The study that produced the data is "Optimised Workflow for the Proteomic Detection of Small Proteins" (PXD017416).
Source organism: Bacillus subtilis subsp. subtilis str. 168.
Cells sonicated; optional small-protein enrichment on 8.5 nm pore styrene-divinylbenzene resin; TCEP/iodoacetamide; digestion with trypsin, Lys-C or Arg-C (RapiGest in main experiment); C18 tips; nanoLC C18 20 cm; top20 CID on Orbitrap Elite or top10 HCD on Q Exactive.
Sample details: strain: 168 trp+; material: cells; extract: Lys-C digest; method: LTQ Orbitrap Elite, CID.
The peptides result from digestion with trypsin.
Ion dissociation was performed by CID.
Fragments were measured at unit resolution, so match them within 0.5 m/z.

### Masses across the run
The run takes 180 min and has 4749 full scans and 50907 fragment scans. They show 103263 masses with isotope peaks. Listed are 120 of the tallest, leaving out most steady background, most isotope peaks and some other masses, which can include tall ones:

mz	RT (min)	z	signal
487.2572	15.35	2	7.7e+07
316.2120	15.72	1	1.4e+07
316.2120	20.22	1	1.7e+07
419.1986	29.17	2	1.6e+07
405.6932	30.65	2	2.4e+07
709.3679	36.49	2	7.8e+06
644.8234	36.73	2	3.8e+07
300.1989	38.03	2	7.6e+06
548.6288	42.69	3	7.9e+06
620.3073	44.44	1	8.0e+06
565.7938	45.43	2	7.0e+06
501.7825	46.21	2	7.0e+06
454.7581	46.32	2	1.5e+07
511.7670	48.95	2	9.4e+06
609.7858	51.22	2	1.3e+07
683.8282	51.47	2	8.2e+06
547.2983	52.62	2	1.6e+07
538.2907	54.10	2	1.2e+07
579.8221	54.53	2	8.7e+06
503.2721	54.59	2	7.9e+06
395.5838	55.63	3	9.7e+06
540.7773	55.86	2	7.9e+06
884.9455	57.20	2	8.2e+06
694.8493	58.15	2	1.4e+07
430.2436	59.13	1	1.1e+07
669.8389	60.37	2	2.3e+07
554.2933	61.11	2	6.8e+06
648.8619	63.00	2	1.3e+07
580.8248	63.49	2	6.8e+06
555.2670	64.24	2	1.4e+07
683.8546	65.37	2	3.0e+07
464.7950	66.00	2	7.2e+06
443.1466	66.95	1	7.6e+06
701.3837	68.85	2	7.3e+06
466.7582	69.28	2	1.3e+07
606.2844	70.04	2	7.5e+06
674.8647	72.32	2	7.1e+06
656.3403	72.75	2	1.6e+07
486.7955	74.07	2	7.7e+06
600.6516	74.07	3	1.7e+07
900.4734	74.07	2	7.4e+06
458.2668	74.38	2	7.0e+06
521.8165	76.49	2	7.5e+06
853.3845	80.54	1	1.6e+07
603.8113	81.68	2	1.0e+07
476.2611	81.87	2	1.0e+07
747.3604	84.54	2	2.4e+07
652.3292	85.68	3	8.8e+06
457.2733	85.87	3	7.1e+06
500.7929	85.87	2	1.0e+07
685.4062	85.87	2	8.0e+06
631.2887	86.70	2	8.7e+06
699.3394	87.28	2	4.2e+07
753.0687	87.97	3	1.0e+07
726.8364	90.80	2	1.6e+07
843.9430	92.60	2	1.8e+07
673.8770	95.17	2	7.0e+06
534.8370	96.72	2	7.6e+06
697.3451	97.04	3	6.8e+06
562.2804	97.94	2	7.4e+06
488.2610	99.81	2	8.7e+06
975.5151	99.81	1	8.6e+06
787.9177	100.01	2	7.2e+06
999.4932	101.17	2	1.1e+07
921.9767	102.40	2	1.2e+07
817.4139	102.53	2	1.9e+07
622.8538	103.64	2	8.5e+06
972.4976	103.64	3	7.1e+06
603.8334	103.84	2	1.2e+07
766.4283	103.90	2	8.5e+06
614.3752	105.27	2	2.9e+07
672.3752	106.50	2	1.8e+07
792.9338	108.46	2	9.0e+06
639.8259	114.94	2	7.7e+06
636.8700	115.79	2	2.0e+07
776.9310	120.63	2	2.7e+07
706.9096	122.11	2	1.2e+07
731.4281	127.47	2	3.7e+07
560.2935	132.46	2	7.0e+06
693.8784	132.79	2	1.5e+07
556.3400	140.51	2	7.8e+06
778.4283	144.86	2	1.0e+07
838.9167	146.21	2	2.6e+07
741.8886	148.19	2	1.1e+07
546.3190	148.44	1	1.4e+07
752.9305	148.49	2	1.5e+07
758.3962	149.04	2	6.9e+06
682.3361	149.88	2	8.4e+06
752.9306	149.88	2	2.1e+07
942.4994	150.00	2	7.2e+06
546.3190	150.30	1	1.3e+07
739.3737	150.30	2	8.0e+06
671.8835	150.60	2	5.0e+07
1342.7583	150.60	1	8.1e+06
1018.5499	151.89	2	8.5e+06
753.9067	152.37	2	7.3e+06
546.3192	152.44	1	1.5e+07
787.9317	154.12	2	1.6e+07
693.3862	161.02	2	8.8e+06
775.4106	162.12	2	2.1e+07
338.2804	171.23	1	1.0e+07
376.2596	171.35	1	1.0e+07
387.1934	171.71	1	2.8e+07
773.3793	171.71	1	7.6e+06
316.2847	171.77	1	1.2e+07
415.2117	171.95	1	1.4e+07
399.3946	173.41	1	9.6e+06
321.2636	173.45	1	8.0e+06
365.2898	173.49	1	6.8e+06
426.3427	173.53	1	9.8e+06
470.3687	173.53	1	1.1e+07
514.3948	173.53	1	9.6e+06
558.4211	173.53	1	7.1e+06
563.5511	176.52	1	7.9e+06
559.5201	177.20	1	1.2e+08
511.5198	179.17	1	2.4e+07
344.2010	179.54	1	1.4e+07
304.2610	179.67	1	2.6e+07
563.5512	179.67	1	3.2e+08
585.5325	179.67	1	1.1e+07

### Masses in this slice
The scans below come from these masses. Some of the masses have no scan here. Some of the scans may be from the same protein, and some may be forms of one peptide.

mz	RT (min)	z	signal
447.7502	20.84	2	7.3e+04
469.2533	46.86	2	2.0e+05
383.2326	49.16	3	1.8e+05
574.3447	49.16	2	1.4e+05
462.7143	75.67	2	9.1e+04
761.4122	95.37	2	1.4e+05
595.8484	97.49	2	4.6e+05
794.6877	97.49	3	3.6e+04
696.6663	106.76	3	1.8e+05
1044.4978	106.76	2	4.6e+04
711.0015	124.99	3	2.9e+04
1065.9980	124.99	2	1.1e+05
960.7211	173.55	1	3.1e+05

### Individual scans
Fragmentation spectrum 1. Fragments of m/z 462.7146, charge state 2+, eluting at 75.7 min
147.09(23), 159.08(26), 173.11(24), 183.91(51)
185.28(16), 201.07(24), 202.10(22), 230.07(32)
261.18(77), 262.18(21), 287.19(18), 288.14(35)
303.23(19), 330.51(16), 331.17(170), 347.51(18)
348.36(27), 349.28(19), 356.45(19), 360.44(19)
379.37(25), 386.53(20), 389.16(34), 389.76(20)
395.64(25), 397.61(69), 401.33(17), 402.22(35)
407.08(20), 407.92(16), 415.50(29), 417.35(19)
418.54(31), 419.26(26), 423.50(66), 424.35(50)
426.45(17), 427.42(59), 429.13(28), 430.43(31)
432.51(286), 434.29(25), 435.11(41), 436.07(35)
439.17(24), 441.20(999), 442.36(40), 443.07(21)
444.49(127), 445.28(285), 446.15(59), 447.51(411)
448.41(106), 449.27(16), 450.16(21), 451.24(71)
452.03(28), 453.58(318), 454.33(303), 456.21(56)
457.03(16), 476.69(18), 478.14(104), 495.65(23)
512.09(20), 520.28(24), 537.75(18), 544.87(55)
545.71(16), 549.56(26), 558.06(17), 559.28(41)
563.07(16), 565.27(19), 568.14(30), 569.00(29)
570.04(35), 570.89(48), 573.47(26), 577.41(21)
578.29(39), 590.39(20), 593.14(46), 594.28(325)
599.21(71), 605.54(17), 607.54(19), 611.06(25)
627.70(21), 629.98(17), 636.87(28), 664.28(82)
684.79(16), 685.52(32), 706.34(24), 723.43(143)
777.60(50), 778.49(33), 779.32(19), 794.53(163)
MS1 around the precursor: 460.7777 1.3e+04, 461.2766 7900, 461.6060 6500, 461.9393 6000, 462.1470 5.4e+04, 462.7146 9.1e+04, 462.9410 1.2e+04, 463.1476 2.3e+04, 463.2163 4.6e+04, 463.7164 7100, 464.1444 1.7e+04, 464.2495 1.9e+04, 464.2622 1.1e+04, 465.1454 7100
Interpretation: (carb)-SAEFWNK - 0.90
Fragment matches:
147.09 → y(1)
159.08 → imm W
261.18 → y(2)
331.17 → b(3)
447.51 → y(3)
448.41 → y(3) iso1
453.58 → precursor-H2O 2+
478.14 → b(4)
594.28 → y(4)
664.28 → b(5)
723.43 → y(5)
794.53 → y(6)

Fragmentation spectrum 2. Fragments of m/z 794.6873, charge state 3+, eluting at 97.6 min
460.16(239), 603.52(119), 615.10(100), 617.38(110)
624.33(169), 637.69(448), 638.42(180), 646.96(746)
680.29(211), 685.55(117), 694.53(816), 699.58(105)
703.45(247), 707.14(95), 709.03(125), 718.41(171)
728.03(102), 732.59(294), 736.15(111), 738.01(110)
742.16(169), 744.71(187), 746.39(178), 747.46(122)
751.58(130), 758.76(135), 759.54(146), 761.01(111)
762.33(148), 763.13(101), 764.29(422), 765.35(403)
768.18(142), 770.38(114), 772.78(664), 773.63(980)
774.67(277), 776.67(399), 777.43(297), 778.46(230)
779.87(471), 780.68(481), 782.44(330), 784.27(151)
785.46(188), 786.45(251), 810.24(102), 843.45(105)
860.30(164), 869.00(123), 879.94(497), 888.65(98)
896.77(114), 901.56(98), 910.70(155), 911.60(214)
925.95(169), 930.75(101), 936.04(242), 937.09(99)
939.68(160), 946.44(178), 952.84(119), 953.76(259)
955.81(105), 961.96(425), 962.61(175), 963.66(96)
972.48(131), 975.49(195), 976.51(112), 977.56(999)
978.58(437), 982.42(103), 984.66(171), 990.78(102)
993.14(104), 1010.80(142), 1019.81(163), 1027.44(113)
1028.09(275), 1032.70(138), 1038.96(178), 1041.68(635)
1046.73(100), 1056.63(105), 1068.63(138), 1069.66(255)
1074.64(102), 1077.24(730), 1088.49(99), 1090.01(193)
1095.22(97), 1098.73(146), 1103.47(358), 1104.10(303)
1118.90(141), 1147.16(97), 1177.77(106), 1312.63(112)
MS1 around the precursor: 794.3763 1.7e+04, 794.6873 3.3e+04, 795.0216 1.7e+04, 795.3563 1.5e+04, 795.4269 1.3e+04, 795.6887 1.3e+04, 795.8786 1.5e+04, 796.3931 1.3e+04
Interpretation: GENPLIWHPDMDREMTPGESA - 0.99
Fragment matches:
460.16 → y(5)
624.33 → b(6)
703.45 → b(12) 2+
718.41 → y(13) 2+
879.94 → y(15) 2+
911.60 → b(15) 2+
961.96 → b(16) 2+
977.56 → y(9)
978.58 → y(9) iso1
993.14 → y(17) 2+
1010.80 → b(17) 2+
1038.96 → b(18) 2+
1041.68 → y(18) 2+
1098.73 → y(19) 2+
1103.47 → b(19) 2+
1147.16 → b(20) 2+

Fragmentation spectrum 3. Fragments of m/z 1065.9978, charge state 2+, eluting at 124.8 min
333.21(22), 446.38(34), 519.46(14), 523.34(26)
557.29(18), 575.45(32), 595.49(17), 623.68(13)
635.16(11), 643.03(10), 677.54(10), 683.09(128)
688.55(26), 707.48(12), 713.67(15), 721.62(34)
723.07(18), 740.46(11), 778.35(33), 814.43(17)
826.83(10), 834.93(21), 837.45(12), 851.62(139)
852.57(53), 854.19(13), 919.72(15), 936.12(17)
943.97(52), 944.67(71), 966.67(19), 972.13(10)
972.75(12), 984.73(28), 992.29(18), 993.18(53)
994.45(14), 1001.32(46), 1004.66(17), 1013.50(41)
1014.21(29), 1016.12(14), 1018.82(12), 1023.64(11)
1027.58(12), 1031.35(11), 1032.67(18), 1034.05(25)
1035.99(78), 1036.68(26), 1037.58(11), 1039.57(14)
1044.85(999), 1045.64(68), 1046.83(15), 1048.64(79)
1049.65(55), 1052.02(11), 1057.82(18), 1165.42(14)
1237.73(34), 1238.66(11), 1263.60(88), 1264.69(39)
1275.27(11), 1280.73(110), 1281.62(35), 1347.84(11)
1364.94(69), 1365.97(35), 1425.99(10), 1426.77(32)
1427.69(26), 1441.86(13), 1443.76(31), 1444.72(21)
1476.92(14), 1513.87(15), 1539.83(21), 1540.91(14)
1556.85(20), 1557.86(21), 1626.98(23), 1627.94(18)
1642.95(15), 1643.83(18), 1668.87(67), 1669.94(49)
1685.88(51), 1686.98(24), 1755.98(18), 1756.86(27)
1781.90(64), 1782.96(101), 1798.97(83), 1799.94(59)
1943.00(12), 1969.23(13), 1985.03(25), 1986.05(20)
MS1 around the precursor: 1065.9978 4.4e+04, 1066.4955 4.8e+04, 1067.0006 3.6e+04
Interpretation: (carb)-SNPYFDNRQDYLELWK - 0.85
Fragment matches:
333.21 → y(2)
446.38 → y(3)
575.45 → y(4)
683.09 → y(10) 2+
688.55 → y(5)
851.62 → y(6)
852.57 → y(6) iso1
966.67 → y(7)
1001.32 → y(15) 2+
1263.60 → b(10)-NH3
1264.69 → b(10)-NH3 iso1
1280.73 → b(10)
1281.62 → b(10) iso1
1364.94 → y(10)
1365.97 → y(10) iso1
1426.77 → b(11)-NH3
1427.69 → b(11)-NH3 iso1
1443.76 → b(11)
1444.72 → b(11) iso1
1539.83 → b(12)-NH3
1540.91 → b(12)-NH3 iso1
1556.85 → b(12)
1557.86 → b(12) iso1
1626.98 → y(12)
1627.94 → y(12) iso1
1668.87 → b(13)-NH3
1669.94 → b(13)-NH3 iso1
1685.88 → b(13)
1686.98 → b(13) iso1
1781.90 → b(14)-NH3
1798.97 → b(14)
1799.94 → b(14) iso1
1985.03 → b(15)
1986.05 → b(15) iso1

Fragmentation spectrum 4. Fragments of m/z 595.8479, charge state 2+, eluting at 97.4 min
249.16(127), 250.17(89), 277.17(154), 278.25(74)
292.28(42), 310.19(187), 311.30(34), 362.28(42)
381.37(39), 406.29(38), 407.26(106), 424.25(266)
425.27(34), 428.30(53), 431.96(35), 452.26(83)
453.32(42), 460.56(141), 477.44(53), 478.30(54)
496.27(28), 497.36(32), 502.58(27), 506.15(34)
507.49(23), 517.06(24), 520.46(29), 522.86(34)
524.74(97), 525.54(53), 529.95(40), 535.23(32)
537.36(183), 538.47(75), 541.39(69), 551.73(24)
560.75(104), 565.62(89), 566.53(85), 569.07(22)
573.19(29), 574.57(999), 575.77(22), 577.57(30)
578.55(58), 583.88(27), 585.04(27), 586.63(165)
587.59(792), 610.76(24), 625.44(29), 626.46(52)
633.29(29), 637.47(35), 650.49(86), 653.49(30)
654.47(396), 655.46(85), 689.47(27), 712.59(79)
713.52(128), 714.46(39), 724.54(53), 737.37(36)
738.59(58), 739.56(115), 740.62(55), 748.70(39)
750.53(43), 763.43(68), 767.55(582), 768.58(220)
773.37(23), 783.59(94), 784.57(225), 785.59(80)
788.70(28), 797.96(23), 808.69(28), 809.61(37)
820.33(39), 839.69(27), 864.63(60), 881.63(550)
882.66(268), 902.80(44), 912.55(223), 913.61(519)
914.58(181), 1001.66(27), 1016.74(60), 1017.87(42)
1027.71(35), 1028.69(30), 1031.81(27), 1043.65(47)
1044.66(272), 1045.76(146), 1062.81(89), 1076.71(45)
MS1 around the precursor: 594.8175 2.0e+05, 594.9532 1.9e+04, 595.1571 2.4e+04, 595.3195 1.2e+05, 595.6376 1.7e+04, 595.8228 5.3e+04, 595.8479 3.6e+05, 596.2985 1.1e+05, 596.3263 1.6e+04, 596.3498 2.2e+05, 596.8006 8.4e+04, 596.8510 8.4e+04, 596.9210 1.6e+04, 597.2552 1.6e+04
Interpretation: (carb)-VERLLINYK - 0.85
Fragment matches:
310.19 → y(2)
406.29 → y(3)-H2O
407.26 → y(3)-NH3
424.25 → y(3)
425.27 → y(3) iso1
428.30 → b(3)
460.56 → y(7) 2+
537.36 → y(4)
538.47 → y(4) iso1
541.39 → b(4)
626.46 → a(5)
637.47 → b(5)-NH3
650.49 → y(5)
654.47 → b(5)
655.46 → b(5) iso1
739.56 → a(6)
750.53 → b(6)-NH3
767.55 → b(6)
768.58 → b(6) iso1
864.63 → b(7)-NH3
881.63 → b(7)
882.66 → b(7) iso1
1027.71 → b(8)-NH3
1044.66 → b(8)
1045.76 → b(8) iso1

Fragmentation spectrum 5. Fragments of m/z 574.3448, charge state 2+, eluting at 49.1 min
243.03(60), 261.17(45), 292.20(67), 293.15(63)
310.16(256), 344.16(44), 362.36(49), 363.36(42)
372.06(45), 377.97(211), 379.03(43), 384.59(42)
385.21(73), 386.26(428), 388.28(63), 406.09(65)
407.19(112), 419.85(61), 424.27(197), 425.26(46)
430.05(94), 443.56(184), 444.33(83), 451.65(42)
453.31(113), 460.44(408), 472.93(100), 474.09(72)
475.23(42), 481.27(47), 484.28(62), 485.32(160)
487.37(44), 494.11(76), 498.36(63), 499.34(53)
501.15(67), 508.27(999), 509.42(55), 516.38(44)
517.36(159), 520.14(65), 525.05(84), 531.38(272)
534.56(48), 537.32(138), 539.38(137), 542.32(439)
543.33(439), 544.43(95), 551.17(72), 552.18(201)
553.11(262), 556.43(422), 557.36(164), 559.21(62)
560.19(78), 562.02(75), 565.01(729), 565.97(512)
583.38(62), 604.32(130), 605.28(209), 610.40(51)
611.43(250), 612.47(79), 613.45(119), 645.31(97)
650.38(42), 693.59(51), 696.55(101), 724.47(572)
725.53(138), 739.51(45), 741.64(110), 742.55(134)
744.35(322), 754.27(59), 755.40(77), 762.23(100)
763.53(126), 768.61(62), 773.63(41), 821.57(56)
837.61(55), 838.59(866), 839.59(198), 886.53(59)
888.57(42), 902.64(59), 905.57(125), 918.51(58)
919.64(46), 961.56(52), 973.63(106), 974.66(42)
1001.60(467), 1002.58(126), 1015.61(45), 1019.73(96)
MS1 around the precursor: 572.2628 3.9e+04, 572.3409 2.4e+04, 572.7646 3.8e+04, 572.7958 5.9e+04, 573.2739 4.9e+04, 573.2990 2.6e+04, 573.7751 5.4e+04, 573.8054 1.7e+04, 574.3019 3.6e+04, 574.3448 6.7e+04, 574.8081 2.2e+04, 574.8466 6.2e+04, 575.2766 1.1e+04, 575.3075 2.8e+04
Compared with scan 4, this peptide measures about 43.01 Da lighter. The peaks in common include that scan's y(2), y(3), y(4), y(5) and y(7) 2+. Shifted by that mass: that scan's b(3) to 385.21, b(4) to 498.36, b(5) to 611.43, b(6) to 724.47, b(7) to 838.59.
Interpretation: VERLLINYK - 0.99
Fragment matches:
292.20 → y(2)-H2O
310.16 → y(2)
385.21 → b(3)
407.19 → y(3)-NH3
424.27 → y(3)
425.26 → y(3) iso1
460.44 → y(7) 2+
481.27 → b(4)-NH3
498.36 → b(4)
525.05 → y(8) 2+
537.32 → y(4)
565.01 → precursor-H2O 2+
583.38 → a(5)
611.43 → b(5)
612.47 → b(5) iso1
650.38 → y(5)
696.55 → a(6)
724.47 → b(6)
725.53 → b(6) iso1
763.53 → y(6)
821.57 → b(7)-NH3
838.59 → b(7)
839.59 → b(7) iso1
902.64 → y(7)-NH3
973.63 → a(8)
1001.60 → b(8)
1002.58 → b(8) iso1

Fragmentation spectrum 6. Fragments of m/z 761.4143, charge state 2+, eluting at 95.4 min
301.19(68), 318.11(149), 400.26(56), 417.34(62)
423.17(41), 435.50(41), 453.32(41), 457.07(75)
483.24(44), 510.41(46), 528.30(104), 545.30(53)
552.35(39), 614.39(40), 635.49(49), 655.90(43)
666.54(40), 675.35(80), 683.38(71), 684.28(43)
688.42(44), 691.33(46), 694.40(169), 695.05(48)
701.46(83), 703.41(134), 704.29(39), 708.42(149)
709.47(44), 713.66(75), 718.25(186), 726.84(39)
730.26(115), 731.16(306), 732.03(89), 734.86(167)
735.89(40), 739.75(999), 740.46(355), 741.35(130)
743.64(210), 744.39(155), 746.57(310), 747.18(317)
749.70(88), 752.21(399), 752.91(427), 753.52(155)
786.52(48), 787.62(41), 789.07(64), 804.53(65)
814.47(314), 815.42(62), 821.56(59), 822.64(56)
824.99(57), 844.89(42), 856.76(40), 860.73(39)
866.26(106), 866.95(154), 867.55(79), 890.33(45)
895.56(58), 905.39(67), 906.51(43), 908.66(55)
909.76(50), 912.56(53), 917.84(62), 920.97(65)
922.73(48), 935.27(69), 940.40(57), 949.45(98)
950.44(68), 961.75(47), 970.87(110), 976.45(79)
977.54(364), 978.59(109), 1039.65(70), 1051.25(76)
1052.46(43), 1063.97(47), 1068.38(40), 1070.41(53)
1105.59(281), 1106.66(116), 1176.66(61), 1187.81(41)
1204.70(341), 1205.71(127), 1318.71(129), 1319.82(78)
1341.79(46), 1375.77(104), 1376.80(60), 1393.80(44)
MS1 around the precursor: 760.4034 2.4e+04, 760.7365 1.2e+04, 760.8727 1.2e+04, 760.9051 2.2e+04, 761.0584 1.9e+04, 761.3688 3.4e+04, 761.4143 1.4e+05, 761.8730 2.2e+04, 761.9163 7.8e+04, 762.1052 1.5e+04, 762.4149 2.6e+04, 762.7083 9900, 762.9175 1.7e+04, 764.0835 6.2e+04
Interpretation: (carb)-LVARMSLYQVNGK - 0.85
Fragment matches:
301.19 → y(3)-NH3
318.11 → y(3)
400.26 → y(4)-NH3
417.34 → y(4)
483.24 → b(4)
528.30 → y(5)-NH3
545.30 → y(5)
614.39 → b(5)
691.33 → y(6)-NH3
701.46 → b(6)
708.42 → y(6)
709.47 → y(6) iso1
752.21 → precursor-H2O 2+
786.52 → a(7)
804.53 → y(7)-NH3
814.47 → b(7)
815.42 → b(7) iso1
977.54 → b(8)
978.59 → b(8) iso1
1105.59 → b(9)
1106.66 → b(9) iso1
1176.66 → a(10)
1204.70 → b(10)
1205.71 → b(10) iso1
1318.71 → b(11)
1319.82 → b(11) iso1
1375.77 → b(12)
1376.80 → b(12) iso1

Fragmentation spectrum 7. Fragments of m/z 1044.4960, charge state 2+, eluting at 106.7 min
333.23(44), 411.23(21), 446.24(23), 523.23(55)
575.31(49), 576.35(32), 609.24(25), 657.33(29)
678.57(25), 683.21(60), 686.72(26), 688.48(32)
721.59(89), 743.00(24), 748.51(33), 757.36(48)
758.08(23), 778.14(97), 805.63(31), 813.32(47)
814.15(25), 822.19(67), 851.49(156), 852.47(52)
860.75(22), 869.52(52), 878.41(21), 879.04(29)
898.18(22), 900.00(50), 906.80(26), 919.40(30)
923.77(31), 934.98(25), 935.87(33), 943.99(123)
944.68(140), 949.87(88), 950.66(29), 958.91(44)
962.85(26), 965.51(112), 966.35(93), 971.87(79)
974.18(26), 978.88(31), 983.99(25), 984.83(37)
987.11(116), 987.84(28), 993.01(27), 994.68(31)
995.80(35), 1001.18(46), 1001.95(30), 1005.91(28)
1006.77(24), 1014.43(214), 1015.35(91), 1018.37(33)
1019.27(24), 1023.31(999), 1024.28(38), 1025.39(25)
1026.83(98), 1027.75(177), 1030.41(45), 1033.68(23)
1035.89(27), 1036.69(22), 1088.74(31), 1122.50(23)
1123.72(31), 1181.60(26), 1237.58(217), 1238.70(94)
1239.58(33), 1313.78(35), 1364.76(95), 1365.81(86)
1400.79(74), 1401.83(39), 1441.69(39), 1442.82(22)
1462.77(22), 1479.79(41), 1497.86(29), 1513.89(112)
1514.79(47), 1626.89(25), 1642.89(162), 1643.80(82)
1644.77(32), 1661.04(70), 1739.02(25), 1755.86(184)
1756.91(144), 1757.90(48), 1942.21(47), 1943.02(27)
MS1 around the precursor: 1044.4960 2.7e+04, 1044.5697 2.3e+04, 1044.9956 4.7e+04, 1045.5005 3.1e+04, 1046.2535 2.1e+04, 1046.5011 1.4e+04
Against scan 3, this peptide measures about 43.00 Da lighter. Recurring here: scan 3's y(2), y(3), y(4), y(5), y(6), y(10), y(12) and y(15) 2+. Shifted by that mass: scan 3's b(10) to 1237.58, b(11) to 1400.79, b(12) to 1513.89, b(13) to 1642.89, b(14) to 1755.86.
Interpretation: SNPYFDNRQDYLELWK - 0.99
Fragment matches:
333.23 → y(2)
446.24 → y(3)
575.31 → y(4)
609.24 → b(5)
688.48 → y(5)
851.49 → y(6)
852.47 → y(6) iso1
943.99 → y(14) 2+
994.68 → b(8)
1001.18 → y(15) 2+
1122.50 → b(9)
1237.58 → b(10)
1238.70 → b(10) iso1
1364.76 → y(10)
1365.81 → y(10) iso1
1400.79 → b(11)
1401.83 → b(11) iso1
1462.77 → y(11)-NH3
1479.79 → y(11)
1513.89 → b(12)
1514.79 → b(12) iso1
1626.89 → y(12)
1642.89 → b(13)
1643.80 → b(13) iso1
1755.86 → b(14)
1756.91 → b(14) iso1

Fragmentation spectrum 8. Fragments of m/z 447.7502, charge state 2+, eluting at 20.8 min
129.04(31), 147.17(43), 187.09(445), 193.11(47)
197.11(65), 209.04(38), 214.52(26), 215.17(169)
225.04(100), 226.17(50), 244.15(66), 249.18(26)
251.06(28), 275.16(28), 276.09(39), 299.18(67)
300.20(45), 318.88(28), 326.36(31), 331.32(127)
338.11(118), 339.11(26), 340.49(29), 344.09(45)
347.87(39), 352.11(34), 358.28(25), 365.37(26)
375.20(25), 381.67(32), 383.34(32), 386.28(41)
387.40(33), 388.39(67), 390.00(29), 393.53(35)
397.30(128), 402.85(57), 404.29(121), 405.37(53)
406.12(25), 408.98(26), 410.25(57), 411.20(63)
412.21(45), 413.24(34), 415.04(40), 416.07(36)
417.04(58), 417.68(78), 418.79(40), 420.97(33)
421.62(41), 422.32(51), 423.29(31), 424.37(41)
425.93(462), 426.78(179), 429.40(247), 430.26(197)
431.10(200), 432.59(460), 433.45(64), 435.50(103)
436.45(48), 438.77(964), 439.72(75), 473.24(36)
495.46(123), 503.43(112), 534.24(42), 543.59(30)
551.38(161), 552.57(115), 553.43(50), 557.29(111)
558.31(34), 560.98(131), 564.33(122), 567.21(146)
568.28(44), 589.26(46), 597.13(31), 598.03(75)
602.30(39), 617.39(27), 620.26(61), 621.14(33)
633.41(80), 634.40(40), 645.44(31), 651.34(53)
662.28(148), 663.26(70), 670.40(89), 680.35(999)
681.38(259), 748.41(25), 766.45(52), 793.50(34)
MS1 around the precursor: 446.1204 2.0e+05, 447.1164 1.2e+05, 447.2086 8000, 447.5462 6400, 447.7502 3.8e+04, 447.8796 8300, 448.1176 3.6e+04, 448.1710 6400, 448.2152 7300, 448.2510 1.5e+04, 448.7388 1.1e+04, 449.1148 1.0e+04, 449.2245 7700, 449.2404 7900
Interpretation: TLEEFKK - 0.95
Fragment matches:
147.17 → y(1)
187.09 → a(2)
197.11 → b(2)-H2O
215.17 → b(2)
275.16 → y(2)
397.30 → y(6) 2+
404.29 → y(3)-H2O
422.32 → y(3)
438.77 → precursor-H2O 2+
473.24 → b(4)
551.38 → y(4)
602.30 → b(5)-H2O
620.26 → b(5)
662.28 → y(5)-H2O
680.35 → y(5)
681.38 → y(5) iso1
748.41 → b(6)
793.50 → y(6)

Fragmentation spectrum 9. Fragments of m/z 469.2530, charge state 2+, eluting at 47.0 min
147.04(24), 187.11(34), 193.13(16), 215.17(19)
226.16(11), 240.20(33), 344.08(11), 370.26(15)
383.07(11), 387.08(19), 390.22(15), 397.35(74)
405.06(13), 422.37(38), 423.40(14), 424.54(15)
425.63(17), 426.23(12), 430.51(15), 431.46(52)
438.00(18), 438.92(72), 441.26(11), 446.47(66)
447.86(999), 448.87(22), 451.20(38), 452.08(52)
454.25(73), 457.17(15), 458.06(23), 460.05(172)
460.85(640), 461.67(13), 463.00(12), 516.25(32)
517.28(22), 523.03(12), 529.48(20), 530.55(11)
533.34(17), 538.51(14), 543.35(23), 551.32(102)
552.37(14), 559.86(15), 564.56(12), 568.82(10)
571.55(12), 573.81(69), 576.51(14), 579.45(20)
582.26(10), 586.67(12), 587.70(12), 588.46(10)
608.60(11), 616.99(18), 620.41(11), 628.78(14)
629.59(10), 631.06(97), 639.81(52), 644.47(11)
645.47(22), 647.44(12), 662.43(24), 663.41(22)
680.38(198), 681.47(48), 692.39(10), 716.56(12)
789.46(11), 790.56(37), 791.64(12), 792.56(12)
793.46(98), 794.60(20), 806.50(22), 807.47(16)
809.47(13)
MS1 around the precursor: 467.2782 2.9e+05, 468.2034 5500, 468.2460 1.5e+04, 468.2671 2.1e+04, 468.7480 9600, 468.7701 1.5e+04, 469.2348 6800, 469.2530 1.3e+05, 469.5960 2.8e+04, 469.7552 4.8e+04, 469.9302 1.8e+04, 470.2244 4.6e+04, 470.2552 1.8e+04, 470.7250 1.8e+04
Compared with scan 8, the neutral mass is about 43.01 Da heavier. Recurring here: scan 8's y(1), y(3), y(4), y(5), y(6) and y(6) 2+. Moved by the same mass: that scan's b(4) to 516.25.
Interpretation: (carb)-TLEEFKK - 0.90
Fragment matches:
147.04 → y(1)
240.20 → b(2)-H2O
397.35 → y(6) 2+
422.37 → y(3)
423.40 → y(3) iso1
460.05 → precursor-H2O 2+
516.25 → b(4)
551.32 → y(4)
552.37 → y(4) iso1
662.43 → y(5)-H2O
680.38 → y(5)
681.47 → y(5) iso1
793.46 → y(6)
794.60 → y(6) iso1

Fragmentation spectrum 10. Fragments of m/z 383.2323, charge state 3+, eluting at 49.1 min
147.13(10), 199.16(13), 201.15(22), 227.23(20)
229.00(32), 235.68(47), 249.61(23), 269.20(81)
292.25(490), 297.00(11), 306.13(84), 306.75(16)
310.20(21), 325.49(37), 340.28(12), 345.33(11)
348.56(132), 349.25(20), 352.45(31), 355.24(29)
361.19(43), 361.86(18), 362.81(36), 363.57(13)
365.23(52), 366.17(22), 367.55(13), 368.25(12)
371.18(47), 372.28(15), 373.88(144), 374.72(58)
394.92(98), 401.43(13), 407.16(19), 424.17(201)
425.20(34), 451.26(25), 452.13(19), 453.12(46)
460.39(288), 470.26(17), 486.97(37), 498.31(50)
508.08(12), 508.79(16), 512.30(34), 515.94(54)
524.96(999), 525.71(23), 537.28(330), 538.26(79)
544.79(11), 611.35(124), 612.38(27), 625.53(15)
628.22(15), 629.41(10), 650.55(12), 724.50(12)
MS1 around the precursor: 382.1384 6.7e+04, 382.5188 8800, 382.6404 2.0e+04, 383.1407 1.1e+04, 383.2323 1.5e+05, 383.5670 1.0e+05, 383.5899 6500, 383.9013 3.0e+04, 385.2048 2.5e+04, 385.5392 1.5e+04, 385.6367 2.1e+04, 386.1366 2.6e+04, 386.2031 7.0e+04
Same neutral mass as scan 5, at another charge and at about the same time. The peaks in common include that scan's b(4), b(5), y(2), y(3), y(4), y(7) 2+ and y(8) 2+.
Interpretation: VERLLINYK - 0.99
Fragment matches:
201.15 → a(2)
229.00 → b(2)
249.61 → b(4) 2+
269.20 → y(4) 2+
292.25 → y(2)-H2O
306.13 → b(5) 2+
310.20 → y(2)
362.81 → b(6) 2+
373.88 → y(6)-NH3 2+
424.17 → y(3)
425.20 → y(3) iso1
460.39 → y(7) 2+
498.31 → b(4)
524.96 → y(8) 2+
537.28 → y(4)
538.26 → y(4) iso1
611.35 → b(5)
612.38 → b(5) iso1

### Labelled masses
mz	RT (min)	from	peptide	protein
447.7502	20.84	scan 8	TLEEFKK	ylbP
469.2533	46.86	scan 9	(carb)-TLEEFKK	ylbP
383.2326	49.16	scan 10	VERLLINYK	ylbP
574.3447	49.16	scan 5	VERLLINYK	ylbP
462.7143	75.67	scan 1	(carb)-SAEFWNK	ylbP
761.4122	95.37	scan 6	(carb)-LVARMSLYQVNGK	ylbP
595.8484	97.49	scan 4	(carb)-VERLLINYK	ylbP
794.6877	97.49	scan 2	GENPLIWHPDMDREMTPGESA	ylbP
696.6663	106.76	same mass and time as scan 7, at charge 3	SNPYFDNRQDYLELWK	ylbP
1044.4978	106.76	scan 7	SNPYFDNRQDYLELWK	ylbP
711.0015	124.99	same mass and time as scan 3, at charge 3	(carb)-SNPYFDNRQDYLELWK	ylbP
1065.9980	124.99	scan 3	(carb)-SNPYFDNRQDYLELWK	ylbP
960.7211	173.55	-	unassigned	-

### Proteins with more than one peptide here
- Scans 1, 2, 3, 4, 5, 6, 7, 8, 9 and 10: 6 peptides of Uncharacterized N-acetyltransferase YlbP (ylbP, O34468). These scans cover residues 4-19, 56-84, 119-125 and 140-160 of its 160 residues.